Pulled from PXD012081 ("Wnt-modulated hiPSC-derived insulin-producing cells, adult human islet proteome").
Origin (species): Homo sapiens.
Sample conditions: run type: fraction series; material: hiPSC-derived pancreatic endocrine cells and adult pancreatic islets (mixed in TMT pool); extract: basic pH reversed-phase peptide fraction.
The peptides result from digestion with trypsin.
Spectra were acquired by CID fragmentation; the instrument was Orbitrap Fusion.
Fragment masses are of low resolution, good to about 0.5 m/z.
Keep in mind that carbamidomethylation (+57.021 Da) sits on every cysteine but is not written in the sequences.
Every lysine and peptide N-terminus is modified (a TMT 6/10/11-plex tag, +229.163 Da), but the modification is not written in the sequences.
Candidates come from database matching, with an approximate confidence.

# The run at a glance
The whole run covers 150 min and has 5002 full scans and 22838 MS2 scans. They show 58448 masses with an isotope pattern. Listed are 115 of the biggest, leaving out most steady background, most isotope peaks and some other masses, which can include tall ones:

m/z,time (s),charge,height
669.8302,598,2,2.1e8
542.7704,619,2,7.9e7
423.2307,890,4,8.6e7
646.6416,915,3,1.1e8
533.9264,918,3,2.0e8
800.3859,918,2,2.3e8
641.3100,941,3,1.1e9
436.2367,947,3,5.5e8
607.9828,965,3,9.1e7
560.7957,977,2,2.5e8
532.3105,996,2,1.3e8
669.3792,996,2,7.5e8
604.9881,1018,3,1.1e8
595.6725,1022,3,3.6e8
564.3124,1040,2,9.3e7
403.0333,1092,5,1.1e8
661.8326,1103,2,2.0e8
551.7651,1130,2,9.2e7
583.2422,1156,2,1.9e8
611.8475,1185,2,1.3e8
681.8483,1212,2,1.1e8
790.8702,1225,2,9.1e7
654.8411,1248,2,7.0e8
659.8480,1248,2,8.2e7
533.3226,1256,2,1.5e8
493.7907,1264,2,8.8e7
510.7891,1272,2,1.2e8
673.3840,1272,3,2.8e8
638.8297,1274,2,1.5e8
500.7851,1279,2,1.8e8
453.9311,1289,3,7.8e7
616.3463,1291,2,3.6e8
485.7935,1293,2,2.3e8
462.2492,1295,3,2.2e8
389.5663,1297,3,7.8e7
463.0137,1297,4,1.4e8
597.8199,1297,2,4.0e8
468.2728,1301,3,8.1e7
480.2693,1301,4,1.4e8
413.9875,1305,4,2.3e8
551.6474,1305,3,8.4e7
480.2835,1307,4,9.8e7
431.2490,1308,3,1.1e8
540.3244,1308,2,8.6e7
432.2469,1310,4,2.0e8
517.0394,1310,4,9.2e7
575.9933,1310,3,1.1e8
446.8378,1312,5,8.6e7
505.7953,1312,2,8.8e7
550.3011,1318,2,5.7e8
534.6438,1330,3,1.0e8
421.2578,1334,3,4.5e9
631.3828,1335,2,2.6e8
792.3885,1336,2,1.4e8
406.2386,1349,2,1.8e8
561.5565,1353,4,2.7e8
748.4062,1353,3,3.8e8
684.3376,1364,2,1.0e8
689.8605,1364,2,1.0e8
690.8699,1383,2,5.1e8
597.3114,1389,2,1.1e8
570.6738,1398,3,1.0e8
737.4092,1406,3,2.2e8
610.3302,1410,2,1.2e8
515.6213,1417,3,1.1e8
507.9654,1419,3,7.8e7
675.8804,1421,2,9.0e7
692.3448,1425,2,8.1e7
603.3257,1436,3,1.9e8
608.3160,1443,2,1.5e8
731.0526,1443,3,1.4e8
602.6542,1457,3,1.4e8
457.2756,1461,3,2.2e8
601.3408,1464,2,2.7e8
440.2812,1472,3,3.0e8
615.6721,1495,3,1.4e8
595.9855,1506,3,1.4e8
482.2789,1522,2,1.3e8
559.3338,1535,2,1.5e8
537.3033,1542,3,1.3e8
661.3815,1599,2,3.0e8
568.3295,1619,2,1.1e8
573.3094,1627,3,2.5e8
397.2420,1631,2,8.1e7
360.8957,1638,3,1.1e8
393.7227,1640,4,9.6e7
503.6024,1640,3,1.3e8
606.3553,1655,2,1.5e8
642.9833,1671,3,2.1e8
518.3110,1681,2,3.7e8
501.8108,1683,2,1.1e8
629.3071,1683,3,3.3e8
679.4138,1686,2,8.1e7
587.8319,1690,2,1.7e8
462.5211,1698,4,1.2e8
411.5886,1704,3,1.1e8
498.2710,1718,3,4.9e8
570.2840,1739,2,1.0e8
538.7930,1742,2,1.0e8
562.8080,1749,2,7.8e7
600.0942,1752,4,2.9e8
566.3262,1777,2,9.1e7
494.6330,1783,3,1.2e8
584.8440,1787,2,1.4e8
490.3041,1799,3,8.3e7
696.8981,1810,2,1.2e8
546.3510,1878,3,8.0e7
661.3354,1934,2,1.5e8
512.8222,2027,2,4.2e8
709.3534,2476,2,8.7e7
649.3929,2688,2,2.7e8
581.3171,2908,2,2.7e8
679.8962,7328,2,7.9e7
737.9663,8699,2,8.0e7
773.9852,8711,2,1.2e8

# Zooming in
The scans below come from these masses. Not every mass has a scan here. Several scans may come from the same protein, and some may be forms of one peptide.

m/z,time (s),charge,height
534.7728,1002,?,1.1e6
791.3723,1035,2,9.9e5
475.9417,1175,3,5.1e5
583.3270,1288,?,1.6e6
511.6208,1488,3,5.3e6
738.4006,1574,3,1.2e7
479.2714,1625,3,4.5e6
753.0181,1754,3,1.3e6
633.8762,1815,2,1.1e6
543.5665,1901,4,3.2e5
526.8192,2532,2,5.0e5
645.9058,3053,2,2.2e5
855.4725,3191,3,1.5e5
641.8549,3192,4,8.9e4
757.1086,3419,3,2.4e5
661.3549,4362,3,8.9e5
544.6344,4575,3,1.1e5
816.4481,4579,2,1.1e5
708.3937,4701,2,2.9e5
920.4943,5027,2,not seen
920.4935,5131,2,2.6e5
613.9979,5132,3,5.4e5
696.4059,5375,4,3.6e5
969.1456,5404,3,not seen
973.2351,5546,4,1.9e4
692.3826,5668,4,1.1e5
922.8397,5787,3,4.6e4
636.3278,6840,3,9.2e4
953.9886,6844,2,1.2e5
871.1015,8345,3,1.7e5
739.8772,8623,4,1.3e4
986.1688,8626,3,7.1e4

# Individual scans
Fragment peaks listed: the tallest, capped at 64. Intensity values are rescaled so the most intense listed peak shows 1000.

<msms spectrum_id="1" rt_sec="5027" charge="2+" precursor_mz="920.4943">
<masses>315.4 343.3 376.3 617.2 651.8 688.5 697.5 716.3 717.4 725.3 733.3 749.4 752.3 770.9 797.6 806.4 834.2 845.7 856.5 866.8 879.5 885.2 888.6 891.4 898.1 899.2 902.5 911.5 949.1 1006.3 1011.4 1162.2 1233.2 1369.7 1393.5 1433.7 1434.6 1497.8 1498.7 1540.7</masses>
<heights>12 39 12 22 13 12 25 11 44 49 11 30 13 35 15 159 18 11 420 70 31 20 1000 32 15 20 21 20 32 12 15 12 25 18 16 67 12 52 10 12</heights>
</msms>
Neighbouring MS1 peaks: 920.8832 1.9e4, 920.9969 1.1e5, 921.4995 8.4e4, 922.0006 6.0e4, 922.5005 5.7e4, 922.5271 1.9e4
Putative peptide: LPLM[+15.9949]ECVQM[+15.9949]TK
Conf.: 65%
From: ATP-dependent 6-phosphofructokinase, liver type (PFKL, P17858), if the peptide is right
Annotation: 343.3: b(1)+, 376.3: y(1)+, 749.4: y(10)++, 911.5: parent-H2O++, 1497.8: y(10)+, 1498.7: y(10)+ isotope

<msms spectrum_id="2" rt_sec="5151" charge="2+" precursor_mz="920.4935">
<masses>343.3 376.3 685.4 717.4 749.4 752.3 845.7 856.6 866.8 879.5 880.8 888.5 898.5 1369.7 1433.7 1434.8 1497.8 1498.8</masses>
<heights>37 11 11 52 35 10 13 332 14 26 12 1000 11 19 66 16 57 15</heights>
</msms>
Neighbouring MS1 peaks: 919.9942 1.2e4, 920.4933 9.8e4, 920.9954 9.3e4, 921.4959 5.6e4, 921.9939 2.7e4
Putative peptide: LPLM[+15.9949]ECVQM[+15.9949]TK
Conf.: 90%
From: ATP-dependent 6-phosphofructokinase, liver type (PFKL, P17858)
Annotation: 343.3: b(1)+, 376.3: y(1)+, 749.4: y(10)++, 1497.8: y(10)+, 1498.8: y(10)+ isotope

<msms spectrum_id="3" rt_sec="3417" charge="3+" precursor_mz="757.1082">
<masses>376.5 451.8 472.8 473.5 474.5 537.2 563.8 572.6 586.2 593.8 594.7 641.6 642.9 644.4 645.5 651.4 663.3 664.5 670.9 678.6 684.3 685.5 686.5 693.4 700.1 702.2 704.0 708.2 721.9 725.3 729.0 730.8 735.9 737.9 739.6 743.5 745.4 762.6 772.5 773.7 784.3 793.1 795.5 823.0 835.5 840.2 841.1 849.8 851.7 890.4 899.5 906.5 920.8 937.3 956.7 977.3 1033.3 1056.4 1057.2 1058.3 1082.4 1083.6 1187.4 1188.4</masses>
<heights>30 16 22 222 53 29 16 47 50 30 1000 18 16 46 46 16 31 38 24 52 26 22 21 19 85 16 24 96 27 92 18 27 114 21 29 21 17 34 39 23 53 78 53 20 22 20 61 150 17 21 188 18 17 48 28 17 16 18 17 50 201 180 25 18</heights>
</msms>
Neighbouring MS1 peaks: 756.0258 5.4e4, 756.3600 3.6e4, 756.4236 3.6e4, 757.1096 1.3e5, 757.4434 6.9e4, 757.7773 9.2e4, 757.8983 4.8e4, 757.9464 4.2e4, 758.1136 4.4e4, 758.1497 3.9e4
Putative peptide: AENKGNDPNVSLVPK
Conf.: 99%
From: Protein PRRC2A (PRRC2A, P48634)
Annotation: 376.5: y(1)+, 473.5: y(2)+, 474.5: y(2)+ isotope, 572.6: y(3)+, 594.7: b(7)++, 700.1: b(9)++, 772.5: y(5)+, 793.1: b(11)++, 849.8: b(12)++, 899.5: b(13)++

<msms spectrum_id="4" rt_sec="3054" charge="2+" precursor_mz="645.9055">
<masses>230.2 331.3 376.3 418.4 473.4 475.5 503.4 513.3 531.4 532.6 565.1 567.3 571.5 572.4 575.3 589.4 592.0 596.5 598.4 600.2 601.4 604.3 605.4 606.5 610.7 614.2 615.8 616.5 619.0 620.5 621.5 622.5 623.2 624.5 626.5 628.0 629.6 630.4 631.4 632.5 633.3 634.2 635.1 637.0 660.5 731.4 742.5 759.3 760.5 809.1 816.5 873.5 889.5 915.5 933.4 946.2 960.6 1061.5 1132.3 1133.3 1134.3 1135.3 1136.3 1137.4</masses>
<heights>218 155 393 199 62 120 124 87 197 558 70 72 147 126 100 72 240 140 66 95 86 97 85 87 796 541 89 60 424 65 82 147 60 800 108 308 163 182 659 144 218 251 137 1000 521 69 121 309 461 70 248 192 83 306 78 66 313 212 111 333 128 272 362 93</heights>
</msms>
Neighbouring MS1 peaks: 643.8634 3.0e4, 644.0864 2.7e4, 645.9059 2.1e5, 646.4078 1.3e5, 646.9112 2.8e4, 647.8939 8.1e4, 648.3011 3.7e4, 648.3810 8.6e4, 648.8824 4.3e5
Putative peptide: TSIEVGVK
Conf.: 99%
From: POU domain, class 3, transcription factor 1 (POU3F1, Q03052)
Annotation: 331.3: b(1)+, 376.3: y(1)+, 418.4: b(2)+, 475.5: y(2)+, 503.4: a(3)+, 513.3: b(3)-H2O+, 531.4: b(3)+, 532.6: y(3)+, 631.4: y(4)+, 632.5: y(4)+ isotope, 637.0: parent-H2O++, 660.5: b(4)+, 731.4: a(5)+, 742.5: y(5)-H2O+, 759.3: b(5)+, 760.5: y(5)+, 816.5: b(6)+, 873.5: y(6)+, 915.5: b(7)+, 960.6: y(7)+

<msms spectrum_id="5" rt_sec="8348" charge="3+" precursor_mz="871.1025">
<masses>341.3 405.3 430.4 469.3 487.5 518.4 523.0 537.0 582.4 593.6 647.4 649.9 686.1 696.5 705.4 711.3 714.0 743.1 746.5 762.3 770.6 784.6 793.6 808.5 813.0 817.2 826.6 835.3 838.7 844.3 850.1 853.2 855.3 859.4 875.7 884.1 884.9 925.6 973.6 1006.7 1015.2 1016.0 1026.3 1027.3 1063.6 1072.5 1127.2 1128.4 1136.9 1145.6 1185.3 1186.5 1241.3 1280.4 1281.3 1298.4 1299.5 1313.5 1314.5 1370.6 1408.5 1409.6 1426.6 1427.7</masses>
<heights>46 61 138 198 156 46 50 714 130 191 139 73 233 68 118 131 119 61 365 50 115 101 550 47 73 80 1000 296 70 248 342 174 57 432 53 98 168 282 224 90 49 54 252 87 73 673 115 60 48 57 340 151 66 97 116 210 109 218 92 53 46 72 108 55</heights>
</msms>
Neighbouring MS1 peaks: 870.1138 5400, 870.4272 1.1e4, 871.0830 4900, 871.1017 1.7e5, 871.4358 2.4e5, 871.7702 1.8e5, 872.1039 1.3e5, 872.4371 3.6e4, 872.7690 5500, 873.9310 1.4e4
Putative peptide: SSNEVLNVIQGNTTVDELM[+15.9949]M[+15.9949]R
Conf.: 99%
From: FAS-associated factor 1 (FAF1, Q9UNN5)
Annotation: 430.4: b(6)++, 469.3: y(3)+, 518.4: b(3)+, 537.0: b(8)++, 582.4: y(4)+, 593.6: b(9)++, 647.4: b(4)+, 649.9: y(11)++, 686.1: b(11)++, 711.3: y(5)+, 714.0: y(12)++, 743.1: b(12)++, 746.5: b(5)+, 770.6: y(13)++, 784.6: b(13)-H2O++, 793.6: b(13)++, 808.5: y(6)-H2O+, 826.6: y(6)+, 844.3: b(14)++, 859.4: b(6)+, 925.6: y(7)+, 973.6: b(7)+, 1006.7: b(17)-H2O++, 1026.3: y(8)+, 1027.3: y(8)+ isotope, 1072.5: b(8)+ or b(18)++, 1145.6: b(19)++, 1298.4: y(11)+, 1299.5: y(11)+ isotope, 1370.6: b(11)+, 1409.6: y(12)-NH3+, 1426.6: y(12)+, 1427.7: y(12)+ isotope

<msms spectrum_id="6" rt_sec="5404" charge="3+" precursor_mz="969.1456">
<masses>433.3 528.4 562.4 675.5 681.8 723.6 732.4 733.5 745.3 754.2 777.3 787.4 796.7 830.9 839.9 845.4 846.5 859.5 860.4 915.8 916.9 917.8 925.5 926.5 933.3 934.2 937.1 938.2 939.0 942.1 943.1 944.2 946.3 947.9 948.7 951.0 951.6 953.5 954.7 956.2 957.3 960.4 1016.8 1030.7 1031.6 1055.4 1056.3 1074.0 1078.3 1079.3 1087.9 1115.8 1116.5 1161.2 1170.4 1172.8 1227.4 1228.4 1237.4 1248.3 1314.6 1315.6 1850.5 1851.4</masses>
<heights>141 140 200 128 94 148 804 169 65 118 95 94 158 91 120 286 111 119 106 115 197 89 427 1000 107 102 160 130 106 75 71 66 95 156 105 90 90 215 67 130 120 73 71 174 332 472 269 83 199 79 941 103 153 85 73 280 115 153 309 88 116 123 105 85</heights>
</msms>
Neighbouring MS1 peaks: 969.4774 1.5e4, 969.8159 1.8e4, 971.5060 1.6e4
Putative peptide: HGSGADSDYENTQSGDPLLGLEGK
Conf.: 99%
From: ARF GTPase-activating protein GIT1 (GIT1, Q9Y2X7)
Annotation: 433.3: y(2)+, 528.4: y(8)++, 562.4: y(3)+, 675.5: y(4)+, 681.8: b(11)++, 732.4: y(5)+, 733.5: y(5)+ isotope, 754.2: b(6)+, 787.4: b(13)-H2O++, 796.7: b(13)++, 830.9: b(14)-H2O++, 839.9: b(14)++, 845.4: y(6)+, 846.5: y(6)+ isotope, 859.5: b(15)-H2O++, 916.9: b(16)-H2O++, 925.5: b(16)++, 956.2: b(8)+, 1055.4: y(8)+, 1056.3: y(8)+ isotope, 1087.9: b(19)++, 1116.5: b(20)++, 1170.4: y(9)+, 1172.8: b(21)++, 1227.4: y(10)+, 1237.4: b(22)++, 1248.3: b(10)+, 1314.6: y(11)+

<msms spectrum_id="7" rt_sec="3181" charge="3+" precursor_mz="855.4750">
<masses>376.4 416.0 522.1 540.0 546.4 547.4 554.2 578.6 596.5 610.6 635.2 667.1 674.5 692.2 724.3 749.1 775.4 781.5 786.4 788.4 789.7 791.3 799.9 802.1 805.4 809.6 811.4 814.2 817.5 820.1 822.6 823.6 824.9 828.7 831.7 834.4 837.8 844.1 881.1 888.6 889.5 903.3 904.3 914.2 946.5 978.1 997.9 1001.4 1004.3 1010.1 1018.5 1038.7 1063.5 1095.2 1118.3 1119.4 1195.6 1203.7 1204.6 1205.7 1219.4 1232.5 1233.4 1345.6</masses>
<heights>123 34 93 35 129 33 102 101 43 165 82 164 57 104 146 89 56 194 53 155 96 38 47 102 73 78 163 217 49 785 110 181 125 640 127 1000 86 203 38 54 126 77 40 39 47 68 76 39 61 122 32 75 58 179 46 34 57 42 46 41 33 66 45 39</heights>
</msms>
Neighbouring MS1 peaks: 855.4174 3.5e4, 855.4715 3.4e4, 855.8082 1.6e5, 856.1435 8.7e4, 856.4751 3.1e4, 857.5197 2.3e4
Putative peptide: KGGEM[+15.9949]EILNNTDNQGIK
Conf.: 90%
From: Ras GTPase-activating-like protein IQGAP2 (IQGAP2, Q13576)
Annotation: 376.4: y(1)+, 416.0: b(4)++, 546.4: y(3)+, 547.4: y(3)+ isotope, 554.2: b(6)++, 610.6: b(7)++, 667.1: b(8)++, 674.5: y(4)+, 724.3: b(9)++, 788.4: y(5)+, 822.6: b(11)-H2O++, 831.7: b(11)++, 1010.1: b(14)++, 1038.7: b(15)++, 1095.2: b(16)++, 1345.6: y(10)+

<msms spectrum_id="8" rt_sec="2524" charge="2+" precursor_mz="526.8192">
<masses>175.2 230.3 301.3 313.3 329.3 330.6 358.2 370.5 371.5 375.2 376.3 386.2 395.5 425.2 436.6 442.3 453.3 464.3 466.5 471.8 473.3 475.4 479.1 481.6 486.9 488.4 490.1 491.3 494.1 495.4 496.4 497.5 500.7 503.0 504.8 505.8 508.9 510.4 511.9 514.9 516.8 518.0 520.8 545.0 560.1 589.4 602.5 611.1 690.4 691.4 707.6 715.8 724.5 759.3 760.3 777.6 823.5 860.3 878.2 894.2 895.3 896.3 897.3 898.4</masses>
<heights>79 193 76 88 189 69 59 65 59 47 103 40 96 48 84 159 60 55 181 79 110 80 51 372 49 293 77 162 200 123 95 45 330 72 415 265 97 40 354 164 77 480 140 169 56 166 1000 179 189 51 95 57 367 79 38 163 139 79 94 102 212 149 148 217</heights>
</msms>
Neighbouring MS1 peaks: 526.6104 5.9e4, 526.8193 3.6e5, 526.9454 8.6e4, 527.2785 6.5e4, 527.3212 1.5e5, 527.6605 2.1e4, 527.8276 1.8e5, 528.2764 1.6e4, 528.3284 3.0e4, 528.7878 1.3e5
Putative peptide: VLFTSTR
Conf.: 99%
From: Histone-lysine N-methyltransferase SETD1A (SETD1A, O15047)
Annotation: 175.2: y(1)+, 301.3: a(1)+, 329.3: b(1)+, 442.3: b(2)+, 464.3: y(4)+, 518.0: parent-H2O++, 589.4: b(3)+, 611.1: y(5)+, 690.4: b(4)+, 691.4: b(4)+ isotope, 724.5: y(6)+, 777.6: b(5)+

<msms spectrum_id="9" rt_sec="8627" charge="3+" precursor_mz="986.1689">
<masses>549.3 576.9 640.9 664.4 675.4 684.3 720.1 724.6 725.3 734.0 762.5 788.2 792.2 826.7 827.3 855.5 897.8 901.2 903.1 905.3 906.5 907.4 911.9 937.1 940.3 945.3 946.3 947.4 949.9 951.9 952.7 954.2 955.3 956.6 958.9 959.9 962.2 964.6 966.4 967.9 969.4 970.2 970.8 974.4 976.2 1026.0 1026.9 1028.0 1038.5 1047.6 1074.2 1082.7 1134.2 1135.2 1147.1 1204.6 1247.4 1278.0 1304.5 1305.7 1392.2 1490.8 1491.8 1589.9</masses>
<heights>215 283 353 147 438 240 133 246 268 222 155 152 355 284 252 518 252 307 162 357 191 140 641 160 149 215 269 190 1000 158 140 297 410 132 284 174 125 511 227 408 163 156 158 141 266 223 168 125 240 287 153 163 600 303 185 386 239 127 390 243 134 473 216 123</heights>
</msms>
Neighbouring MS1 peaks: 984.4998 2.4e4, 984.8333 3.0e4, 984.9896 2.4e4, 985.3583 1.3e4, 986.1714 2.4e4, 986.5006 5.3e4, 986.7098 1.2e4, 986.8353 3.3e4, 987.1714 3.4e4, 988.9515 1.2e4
Putative peptide: VANCNLHNQSVGEGISAAIQDFQVR
Conf.: 99%
From: Bridge-like lipid transfer protein family member 1 (BLTP1, Q2LD37)
Annotation: 549.3: y(4)+, 576.9: b(8)++, 640.9: b(9)++, 684.3: b(10)++, 734.0: b(11)++, 762.5: b(12)++, 788.2: b(5)+, 792.2: y(6)+, 826.7: b(13)++, 855.5: b(14)++, 901.2: b(6)+, 903.1: y(17)++ or b(15)-H2O++, 905.3: y(7)+, 911.9: b(15)++, 946.3: b(16)-H2O++, 955.3: b(16)++, 976.2: y(8)+, 1038.5: b(7)+, 1047.6: y(9)+, 1134.2: y(10)+, 1135.2: y(10)+ isotope, 1147.1: b(20)++, 1204.6: b(21)++, 1247.4: y(11)+, 1278.0: b(22)++, 1304.5: y(12)+, 1305.7: y(12)+ isotope, 1490.8: y(14)+, 1491.8: y(14)+ isotope

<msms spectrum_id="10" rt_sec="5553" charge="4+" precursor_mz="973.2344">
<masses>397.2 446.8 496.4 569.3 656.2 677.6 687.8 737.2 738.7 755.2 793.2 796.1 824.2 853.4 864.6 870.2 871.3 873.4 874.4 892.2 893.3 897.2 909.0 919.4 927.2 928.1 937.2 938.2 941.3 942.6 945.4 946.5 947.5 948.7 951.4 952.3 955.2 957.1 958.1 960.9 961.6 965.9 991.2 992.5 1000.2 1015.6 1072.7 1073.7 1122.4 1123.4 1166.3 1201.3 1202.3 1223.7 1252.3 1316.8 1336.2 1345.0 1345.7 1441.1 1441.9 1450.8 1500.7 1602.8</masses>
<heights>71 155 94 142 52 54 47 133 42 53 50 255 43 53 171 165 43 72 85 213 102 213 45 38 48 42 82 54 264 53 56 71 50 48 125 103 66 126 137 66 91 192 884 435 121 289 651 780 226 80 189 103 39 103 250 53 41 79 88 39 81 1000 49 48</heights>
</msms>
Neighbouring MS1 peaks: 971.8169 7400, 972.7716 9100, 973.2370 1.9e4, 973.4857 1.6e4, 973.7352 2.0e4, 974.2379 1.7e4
Putative peptide: SSM[+15.9949]QNVVPIGEGDSVDVPQDSESQLQEQEKR
Conf.: 99%
From: Pleckstrin homology domain-containing family A member 6 (PLEKHA6, Q9Y2H5)
Annotation: 446.8: b(6)++, 687.8: y(9)++, 793.2: b(5)+, 796.1: y(11)++, 853.4: y(12)++, 873.4: b(15)++, 892.2: b(6)+, 893.3: b(6)+ isotope, 897.2: y(22)+++, 965.9: y(14)++, 991.2: b(7)+, 1000.2: y(25)+++, 1015.6: y(15)++, 1072.7: y(16)++, 1122.4: y(17)++, 1166.3: y(18)++, 1201.3: b(9)+, 1202.3: b(9)+ isotope, 1223.7: y(19)++, 1252.3: y(20)++, 1345.0: y(22)++, 1441.1: y(24)-H2O++

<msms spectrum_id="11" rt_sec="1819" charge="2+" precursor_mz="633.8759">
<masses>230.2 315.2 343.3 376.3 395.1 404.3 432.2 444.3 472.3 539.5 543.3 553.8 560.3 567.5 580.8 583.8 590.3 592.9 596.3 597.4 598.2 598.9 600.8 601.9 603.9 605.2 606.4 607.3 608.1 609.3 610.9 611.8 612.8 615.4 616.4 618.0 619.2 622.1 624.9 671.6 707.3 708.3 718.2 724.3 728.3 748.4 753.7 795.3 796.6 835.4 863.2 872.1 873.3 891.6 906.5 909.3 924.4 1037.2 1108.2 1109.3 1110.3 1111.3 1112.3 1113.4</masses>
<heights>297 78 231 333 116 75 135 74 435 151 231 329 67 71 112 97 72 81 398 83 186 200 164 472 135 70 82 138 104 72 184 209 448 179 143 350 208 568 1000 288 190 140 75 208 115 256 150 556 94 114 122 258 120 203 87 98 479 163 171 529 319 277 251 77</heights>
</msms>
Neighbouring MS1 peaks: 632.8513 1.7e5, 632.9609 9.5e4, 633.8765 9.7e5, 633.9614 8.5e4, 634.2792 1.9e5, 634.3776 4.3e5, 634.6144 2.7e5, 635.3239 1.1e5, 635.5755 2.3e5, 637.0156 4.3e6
Putative peptide: LEAQGYK
Conf.: 99%
From: Bromodomain-containing protein 1 (BRD1, O95696)
Annotation: 315.2: a(1)+, 343.3: b(1)+, 376.3: y(1)+, 444.3: a(2)+, 472.3: b(2)+, 539.5: y(2)+, 543.3: b(3)+, 596.3: y(3)+, 597.4: y(3)+ isotope, 624.9: parent-H2O++, 707.3: y(4)-NH3+, 724.3: y(4)+, 728.3: b(5)+, 795.3: y(5)+, 891.6: b(6)+, 906.5: y(6)-H2O+, 924.4: y(6)+

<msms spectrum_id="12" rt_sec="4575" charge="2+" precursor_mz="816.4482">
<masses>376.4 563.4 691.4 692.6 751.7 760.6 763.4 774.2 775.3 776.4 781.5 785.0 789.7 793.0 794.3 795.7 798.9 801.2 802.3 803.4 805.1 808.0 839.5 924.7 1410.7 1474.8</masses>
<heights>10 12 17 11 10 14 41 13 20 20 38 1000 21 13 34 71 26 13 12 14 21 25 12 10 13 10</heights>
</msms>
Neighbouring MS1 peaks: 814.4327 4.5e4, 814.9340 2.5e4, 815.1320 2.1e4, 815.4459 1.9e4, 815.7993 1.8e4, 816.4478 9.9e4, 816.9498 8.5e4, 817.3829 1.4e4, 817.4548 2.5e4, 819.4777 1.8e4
Putative peptide: YGIQM[+15.9949]PSFSK
Conf.: 90%
From: Ras GTPase-activating-like protein IQGAP2 (IQGAP2, Q13576)
Annotation: 376.4: y(1)+, 563.4: b(3)+, 776.4: y(5)-H2O+, 794.3: y(5)+

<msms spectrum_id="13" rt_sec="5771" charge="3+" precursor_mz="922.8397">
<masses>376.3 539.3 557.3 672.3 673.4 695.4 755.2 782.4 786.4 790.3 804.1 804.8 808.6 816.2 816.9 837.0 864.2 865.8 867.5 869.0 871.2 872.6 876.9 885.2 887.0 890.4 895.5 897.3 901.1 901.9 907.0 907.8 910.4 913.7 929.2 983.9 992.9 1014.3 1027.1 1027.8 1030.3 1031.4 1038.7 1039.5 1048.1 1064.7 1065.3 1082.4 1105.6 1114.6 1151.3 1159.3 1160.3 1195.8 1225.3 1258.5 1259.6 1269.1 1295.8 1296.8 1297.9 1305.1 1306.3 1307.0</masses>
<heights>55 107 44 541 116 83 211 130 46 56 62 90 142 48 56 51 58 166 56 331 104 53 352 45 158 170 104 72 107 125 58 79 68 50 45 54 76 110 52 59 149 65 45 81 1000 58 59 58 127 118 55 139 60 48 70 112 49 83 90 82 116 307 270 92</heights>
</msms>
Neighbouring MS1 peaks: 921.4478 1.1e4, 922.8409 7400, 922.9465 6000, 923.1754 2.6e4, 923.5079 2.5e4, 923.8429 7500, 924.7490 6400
Putative peptide: AQQN[+0.9840]NVEHKVETFSGVYK
Conf.: 95%
From: Small ribosomal subunit protein eS7 (RPS7, P62081)
Annotation: 376.3: y(1)+, 539.3: y(2)+ or y(10)+++, 557.3: b(3)+, 672.3: b(4)+, 673.4: b(4)+ isotope, 695.4: y(4)+, 755.2: b(9)++, 782.4: y(5)+, 786.4: b(5)+, 804.8: b(10)++, 808.6: y(10)++, 869.0: b(11)++, 876.9: y(11)++, 885.2: b(6)+, 929.2: y(6)+, 992.9: b(13)++, 1014.3: b(7)+, 1030.3: y(7)+, 1031.4: y(7)+ isotope, 1048.1: y(14)++, 1105.6: y(15)++ or b(16)-H2O++, 1114.6: b(16)++, 1151.3: b(8)+, 1159.3: y(8)+, 1160.3: y(8)+ isotope, 1258.5: y(9)+, 1259.6: y(9)+ isotope

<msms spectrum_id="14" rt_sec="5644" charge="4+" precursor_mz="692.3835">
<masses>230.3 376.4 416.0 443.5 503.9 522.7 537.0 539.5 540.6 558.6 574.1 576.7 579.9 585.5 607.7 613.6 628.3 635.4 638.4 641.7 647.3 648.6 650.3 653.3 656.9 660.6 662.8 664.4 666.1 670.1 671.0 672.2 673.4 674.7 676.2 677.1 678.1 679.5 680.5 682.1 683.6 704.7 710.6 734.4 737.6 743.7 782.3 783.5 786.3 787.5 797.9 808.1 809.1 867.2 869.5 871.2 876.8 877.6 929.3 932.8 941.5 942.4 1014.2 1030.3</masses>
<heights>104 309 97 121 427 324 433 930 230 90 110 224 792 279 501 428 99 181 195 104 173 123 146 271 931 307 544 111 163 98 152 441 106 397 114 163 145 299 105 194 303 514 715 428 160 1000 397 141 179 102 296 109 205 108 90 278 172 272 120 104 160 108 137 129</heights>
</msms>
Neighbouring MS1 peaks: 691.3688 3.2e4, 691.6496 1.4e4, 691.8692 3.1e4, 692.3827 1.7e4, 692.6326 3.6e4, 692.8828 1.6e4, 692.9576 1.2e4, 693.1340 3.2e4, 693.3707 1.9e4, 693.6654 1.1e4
The same neutral mass as scan 13, at another charge, but 2 min earlier. Recurring here: scan 13's b(4)+, b(5)+, y(1)+ and y(5)+.
Putative peptide: AQQN[+0.9840]NVEHKVETFSGVYK
Conf.: 55%
Runners-up: AQQ[+0.9840]NNVEHKVETFSGVYK (15%); AQQNN[+0.9840]VEHKVETFSGVYK (15%); AQ[+0.9840]QNNVEHKVETFSGVYK (15%)
From: Small ribosomal subunit protein eS7 (RPS7, P62081)
Annotation (first sequence): 376.4: y(1)+, 503.9: b(9)+++, 537.0: b(10)+++, 539.5: y(2)+, 540.6: y(2)+ isotope, 579.9: b(11)+++, 613.6: b(12)+++, 628.3: y(12)+++, 638.4: y(3)+, 672.2: b(4)+, 673.4: b(4)+ isotope, 710.6: b(15)+++, 743.7: b(16)+++, 782.3: y(5)+, 786.3: b(5)+, 941.5: y(12)++

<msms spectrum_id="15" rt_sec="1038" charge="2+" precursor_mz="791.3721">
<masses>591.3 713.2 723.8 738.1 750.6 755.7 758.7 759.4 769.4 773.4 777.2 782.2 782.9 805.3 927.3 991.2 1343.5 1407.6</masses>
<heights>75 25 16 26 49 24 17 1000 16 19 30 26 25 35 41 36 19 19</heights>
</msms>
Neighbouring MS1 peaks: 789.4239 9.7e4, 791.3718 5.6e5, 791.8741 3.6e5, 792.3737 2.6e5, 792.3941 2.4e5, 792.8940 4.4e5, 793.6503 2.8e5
Putative peptide: M[+15.9949]NNGDVDLTSDR
Conf.: 90%
From: Contactin-1 (CNTN1, Q12860)
Annotation: 591.3: y(5)+, 759.4: b(5)-H2O+, 777.2: b(5)+, 782.2: parent-H2O++, 805.3: y(7)+, 1407.6: b(11)+

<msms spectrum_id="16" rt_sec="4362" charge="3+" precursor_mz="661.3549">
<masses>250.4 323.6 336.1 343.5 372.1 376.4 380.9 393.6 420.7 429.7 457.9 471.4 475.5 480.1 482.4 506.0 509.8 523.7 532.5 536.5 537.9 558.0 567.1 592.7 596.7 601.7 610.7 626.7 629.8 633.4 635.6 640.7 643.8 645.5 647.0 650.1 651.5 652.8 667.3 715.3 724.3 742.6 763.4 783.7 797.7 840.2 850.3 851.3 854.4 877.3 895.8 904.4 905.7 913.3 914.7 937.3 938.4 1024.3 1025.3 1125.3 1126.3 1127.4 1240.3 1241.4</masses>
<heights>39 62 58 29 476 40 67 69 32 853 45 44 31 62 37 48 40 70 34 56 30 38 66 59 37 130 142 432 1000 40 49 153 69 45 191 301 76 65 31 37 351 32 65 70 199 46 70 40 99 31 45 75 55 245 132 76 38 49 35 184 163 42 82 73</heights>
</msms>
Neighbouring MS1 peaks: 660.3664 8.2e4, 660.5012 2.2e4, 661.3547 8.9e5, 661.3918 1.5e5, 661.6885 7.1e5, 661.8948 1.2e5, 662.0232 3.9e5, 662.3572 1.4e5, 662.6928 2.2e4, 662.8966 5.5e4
Putative peptide: IRQDDTSSSINFLTR
Conf.: 99%
From: DNA polymerase beta (POLB, P06746)
Annotation: 372.1: b(4)++ or y(3)-NH3+, 429.7: b(5)++, 601.7: b(9)-NH3++ or b(9)-H2O++, 610.7: b(9)++, 650.1: y(5)+, 724.3: b(11)++ or b(4)-H2O+, 763.4: y(6)+, 797.7: b(12)++, 840.2: b(5)-NH3+, 850.3: y(7)+, 851.3: y(7)+ isotope, 854.4: b(13)++, 904.4: b(14)++, 937.3: y(8)+, 938.4: y(8)+ isotope, 1024.3: y(9)+, 1025.3: y(9)+ isotope, 1125.3: y(10)+, 1126.3: y(10)+ isotope, 1240.3: y(11)+, 1241.4: y(11)+ isotope

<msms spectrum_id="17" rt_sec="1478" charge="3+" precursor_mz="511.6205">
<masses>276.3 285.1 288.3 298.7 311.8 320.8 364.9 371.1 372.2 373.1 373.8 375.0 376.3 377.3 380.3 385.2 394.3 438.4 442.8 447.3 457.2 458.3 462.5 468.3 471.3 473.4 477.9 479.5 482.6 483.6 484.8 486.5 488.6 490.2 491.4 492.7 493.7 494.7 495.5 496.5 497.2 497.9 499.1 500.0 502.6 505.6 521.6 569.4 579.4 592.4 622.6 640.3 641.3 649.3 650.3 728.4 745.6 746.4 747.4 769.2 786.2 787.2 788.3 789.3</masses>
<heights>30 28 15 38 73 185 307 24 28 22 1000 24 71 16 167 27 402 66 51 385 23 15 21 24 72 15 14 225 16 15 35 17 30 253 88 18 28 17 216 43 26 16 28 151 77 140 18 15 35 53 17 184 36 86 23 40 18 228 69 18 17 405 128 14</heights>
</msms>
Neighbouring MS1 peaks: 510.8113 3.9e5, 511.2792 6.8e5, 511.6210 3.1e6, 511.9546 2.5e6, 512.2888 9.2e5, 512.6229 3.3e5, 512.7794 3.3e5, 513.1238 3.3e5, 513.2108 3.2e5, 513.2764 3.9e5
Putative peptide: THTAFPGTDK
Conf.: 99%
From: Zinc finger protein 503 (ZNF503, Q96F45)
Annotation: 320.8: b(4)++, 364.9: y(5)-H2O++, 373.8: y(5)++, 376.3: y(1)+, 377.3: y(1)+ isotope, 394.3: b(5)++, 442.8: b(6)++, 447.3: y(6)++, 468.3: b(2)+, 471.3: b(7)++, 505.6: parent-H2O+++, 579.4: b(9)++, 592.4: y(3)+, 640.3: b(4)+, 641.3: b(4)+ isotope, 649.3: y(4)+, 650.3: y(4)+ isotope, 746.4: y(5)+, 747.4: y(5)+ isotope, 787.2: b(5)+, 788.3: b(5)+ isotope

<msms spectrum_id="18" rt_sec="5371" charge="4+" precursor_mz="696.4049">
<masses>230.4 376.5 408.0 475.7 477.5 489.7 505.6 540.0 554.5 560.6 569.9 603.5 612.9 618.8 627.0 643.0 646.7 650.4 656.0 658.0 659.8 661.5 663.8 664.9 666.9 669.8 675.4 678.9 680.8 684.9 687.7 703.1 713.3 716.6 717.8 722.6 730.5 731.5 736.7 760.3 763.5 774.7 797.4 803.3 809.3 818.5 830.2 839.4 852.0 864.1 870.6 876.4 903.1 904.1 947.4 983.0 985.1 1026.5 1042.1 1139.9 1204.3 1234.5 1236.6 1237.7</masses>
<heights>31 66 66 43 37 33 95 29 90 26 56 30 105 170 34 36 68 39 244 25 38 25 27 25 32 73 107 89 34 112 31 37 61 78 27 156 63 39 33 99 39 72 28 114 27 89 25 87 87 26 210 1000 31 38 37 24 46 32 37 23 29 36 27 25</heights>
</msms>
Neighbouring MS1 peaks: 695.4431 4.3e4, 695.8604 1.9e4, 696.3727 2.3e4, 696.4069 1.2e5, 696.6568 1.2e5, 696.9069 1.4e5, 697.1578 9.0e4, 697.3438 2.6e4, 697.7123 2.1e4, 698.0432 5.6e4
Putative peptide: KLNYEENKEESLLEK
Conf.: 99%
From: Structural maintenance of chromosomes protein 2 (SMC2, O95347)
Annotation: 376.5: y(1)+, 505.6: y(2)+, 612.9: b(9)+++, 618.8: y(3)+ or b(6)++, 656.0: b(10)+++, 675.4: b(7)++, 684.9: b(11)+++, 722.6: b(12)+++, 760.3: b(13)+++, 774.7: y(9)++, 803.3: b(14)+++, 818.5: y(5)+, 839.4: y(10)++, 1139.9: b(13)++

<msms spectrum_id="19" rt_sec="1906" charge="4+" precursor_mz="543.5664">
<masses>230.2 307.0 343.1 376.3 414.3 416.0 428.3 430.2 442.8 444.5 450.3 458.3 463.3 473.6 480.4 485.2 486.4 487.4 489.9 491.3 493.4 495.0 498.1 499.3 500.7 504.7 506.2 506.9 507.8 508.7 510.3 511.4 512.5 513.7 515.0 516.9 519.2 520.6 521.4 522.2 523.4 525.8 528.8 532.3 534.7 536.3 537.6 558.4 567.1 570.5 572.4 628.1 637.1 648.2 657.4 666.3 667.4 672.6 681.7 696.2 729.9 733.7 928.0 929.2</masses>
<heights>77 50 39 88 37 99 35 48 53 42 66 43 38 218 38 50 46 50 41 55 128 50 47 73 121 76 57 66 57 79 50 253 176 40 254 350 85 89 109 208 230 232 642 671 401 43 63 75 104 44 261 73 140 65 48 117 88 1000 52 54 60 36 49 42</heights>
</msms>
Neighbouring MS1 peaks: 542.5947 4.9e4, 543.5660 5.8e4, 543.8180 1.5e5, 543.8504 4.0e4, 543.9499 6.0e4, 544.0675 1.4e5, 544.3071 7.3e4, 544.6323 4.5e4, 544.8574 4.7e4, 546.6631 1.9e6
Putative peptide: RPETWESPEKPK
Conf.: 99%
From: Zinc finger protein 318 (ZNF318, Q5VUA4)
Annotation: 376.3: y(1)+, 416.0: y(3)++, 515.0: b(6)++, 528.8: y(5)++, 567.1: b(10)+++, 572.4: y(6)++, 637.1: y(7)++, 729.9: y(8)++

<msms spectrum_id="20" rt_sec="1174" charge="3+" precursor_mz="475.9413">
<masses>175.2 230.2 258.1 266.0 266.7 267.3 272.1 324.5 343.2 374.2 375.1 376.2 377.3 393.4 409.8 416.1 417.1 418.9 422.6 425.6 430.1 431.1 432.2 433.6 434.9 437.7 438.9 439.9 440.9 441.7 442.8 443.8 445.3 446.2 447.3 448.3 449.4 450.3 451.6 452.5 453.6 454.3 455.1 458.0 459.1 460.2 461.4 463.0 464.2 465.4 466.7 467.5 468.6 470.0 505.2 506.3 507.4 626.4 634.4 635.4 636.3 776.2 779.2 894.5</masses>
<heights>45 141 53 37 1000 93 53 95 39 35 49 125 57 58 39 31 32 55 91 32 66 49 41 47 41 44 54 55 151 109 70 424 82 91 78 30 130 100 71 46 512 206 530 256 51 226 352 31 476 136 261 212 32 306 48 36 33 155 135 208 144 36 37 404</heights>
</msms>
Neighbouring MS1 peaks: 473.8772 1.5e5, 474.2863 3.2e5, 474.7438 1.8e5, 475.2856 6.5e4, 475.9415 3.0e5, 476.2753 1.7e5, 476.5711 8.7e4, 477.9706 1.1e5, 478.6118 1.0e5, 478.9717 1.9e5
Putative peptide: no peptide assigned

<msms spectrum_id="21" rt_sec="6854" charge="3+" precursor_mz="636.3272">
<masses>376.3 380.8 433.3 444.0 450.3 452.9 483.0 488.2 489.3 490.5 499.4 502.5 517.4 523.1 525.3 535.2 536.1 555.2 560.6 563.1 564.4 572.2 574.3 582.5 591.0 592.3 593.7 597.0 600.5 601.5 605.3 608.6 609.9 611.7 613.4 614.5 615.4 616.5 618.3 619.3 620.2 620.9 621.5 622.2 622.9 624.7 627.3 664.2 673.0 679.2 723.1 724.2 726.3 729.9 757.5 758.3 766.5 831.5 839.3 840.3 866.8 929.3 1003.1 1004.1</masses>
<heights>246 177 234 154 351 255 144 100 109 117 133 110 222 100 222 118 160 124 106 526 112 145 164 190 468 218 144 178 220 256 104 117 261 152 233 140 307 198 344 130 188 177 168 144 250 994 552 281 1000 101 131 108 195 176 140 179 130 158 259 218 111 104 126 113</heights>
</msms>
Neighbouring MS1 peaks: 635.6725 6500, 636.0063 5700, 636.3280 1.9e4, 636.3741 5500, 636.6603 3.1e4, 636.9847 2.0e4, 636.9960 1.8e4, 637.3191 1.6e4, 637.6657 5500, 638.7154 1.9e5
Putative peptide: GVINM[+15.9949]GSYNYLGFAR
Conf.: 90%
From: Serine palmitoyltransferase 2 (SPTLC2, O15270)
Annotation: 450.3: y(4)+, 452.9: b(7)++, 499.4: b(3)+, 563.1: y(5)+, 574.3: y(10)++, 591.0: b(9)++, 613.4: b(4)+, 673.0: b(10)++, 726.3: y(6)+, 831.5: b(13)++, 866.8: b(14)++

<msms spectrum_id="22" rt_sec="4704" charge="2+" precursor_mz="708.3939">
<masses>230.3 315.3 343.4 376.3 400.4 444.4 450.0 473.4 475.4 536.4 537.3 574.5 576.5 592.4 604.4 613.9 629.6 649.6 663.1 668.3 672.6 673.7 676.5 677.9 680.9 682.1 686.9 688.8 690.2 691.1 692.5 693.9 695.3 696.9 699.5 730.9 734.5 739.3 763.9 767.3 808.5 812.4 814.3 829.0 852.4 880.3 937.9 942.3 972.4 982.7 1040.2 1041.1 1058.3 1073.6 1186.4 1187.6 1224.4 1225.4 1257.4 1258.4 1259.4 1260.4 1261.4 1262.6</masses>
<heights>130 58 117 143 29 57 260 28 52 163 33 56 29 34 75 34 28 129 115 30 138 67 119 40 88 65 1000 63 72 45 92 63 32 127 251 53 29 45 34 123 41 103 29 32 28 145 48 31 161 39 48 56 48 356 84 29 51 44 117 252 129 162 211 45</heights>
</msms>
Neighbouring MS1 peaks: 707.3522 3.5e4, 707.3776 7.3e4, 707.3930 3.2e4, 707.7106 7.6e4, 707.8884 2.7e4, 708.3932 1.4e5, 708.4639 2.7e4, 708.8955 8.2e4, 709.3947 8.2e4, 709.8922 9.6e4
Putative peptide: LTCYLCK
Conf.: 75%
Runners-up: LTCYICK (10%); ITCYICK (10%)
From: Bromodomain-containing protein 1 (BRD1, O95696) (or a close relative)
Annotation (first sequence): 315.3: a(1)+, 343.4: b(1)+, 376.3: y(1)+, 444.4: b(2)+, 536.4: y(2)+, 576.5: a(3)+, 604.4: b(3)+, 649.6: y(3)+, 699.5: parent-H2O++, 767.3: b(4)+, 812.4: y(4)+, 880.3: b(5)+, 972.4: y(5)+, 1073.6: y(6)+

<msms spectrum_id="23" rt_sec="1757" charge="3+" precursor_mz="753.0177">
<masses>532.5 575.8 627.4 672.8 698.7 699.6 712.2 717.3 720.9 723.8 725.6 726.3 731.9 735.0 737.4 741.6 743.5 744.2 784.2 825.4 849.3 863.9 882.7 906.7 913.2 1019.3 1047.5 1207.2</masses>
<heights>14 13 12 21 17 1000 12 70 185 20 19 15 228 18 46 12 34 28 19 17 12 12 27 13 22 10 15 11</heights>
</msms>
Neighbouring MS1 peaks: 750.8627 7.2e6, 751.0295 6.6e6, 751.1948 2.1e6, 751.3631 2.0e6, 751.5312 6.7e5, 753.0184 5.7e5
Putative peptide: CVNGQCVCHEGFM[+15.9949]GK
Conf.: 90%
From: Tenascin (TNC, P24821)
Annotation: 672.8: b(9)++, 737.4: b(10)++

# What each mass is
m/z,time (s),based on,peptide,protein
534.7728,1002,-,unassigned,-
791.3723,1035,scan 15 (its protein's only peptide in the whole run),M[+15.9949]NNGDVDLTSDR,CNTN1 (rests on one peptide)
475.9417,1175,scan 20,unassigned,-
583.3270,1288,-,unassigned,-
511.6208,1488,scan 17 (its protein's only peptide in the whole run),THTAFPGTDK,ZNF503 (rests on one peptide)
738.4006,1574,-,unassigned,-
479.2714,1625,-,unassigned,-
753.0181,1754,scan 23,CVNGQCVCHEGFM[+15.9949]GK,TNC
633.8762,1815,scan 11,LEAQGYK,BRD1
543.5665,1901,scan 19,RPETWESPEKPK,ZNF318
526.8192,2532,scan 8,VLFTSTR,SETD1A
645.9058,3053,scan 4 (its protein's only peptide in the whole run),TSIEVGVK,POU3F1 (rests on one peptide)
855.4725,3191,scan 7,KGGEM[+15.9949]EILNNTDNQGIK,IQGAP2
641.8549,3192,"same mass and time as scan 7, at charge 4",KGGEM[+15.9949]EILNNTDNQGIK,IQGAP2
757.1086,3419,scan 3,AENKGNDPNVSLVPK,PRRC2A
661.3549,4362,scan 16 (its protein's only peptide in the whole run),IRQDDTSSSINFLTR,POLB (rests on one peptide)
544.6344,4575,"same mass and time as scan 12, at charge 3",YGIQM[+15.9949]PSFSK,IQGAP2
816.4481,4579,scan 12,YGIQM[+15.9949]PSFSK,IQGAP2
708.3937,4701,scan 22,LTCYLCK (I or L uncertain),BRD1 (or a close relative)
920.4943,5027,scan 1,LPLM[+15.9949]ECVQM[+15.9949]TK (uncertain),"PFKL, if the peptide is right"
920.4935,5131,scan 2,LPLM[+15.9949]ECVQM[+15.9949]TK,PFKL
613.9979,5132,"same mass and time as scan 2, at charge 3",LPLM[+15.9949]ECVQM[+15.9949]TK,PFKL
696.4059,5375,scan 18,KLNYEENKEESLLEK,SMC2
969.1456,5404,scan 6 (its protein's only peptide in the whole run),HGSGADSDYENTQSGDPLLGLEGK,GIT1 (rests on one peptide)
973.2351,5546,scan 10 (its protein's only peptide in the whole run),SSM[+15.9949]QNVVPIGEGDSVDVPQDSESQLQEQEKR,PLEKHA6 (rests on one peptide)
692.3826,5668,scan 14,AQQN[+0.9840]NVEHKVETFSGVYK (site uncertain),RPS7
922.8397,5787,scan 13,AQQN[+0.9840]NVEHKVETFSGVYK,RPS7
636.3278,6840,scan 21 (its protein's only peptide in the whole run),GVINM[+15.9949]GSYNYLGFAR,SPTLC2 (rests on one peptide)
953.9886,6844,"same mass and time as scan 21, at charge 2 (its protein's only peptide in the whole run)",GVINM[+15.9949]GSYNYLGFAR,SPTLC2 (rests on one peptide)
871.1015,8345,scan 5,SSNEVLNVIQGNTTVDELM[+15.9949]M[+15.9949]R,FAF1
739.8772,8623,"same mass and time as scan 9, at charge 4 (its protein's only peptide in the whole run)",VANCNLHNQSVGEGISAAIQDFQVR,BLTP1 (rests on one peptide)
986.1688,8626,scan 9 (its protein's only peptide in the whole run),VANCNLHNQSVGEGISAAIQDFQVR,BLTP1 (rests on one peptide)

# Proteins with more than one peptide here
- Scans 7 and 12: 2 peptides of Ras GTPase-activating-like protein IQGAP2 (IQGAP2, Q13576). These scans cover residues 189-198 and 856-872 of its 1575 residues.
- Scans 11 and 22: 2 peptides of Bromodomain-containing protein 1 (BRD1, O95696). These scans cover residues 325-331 and 616-622 of its 1058 residues. 1 of the peptides could also come from a close relative.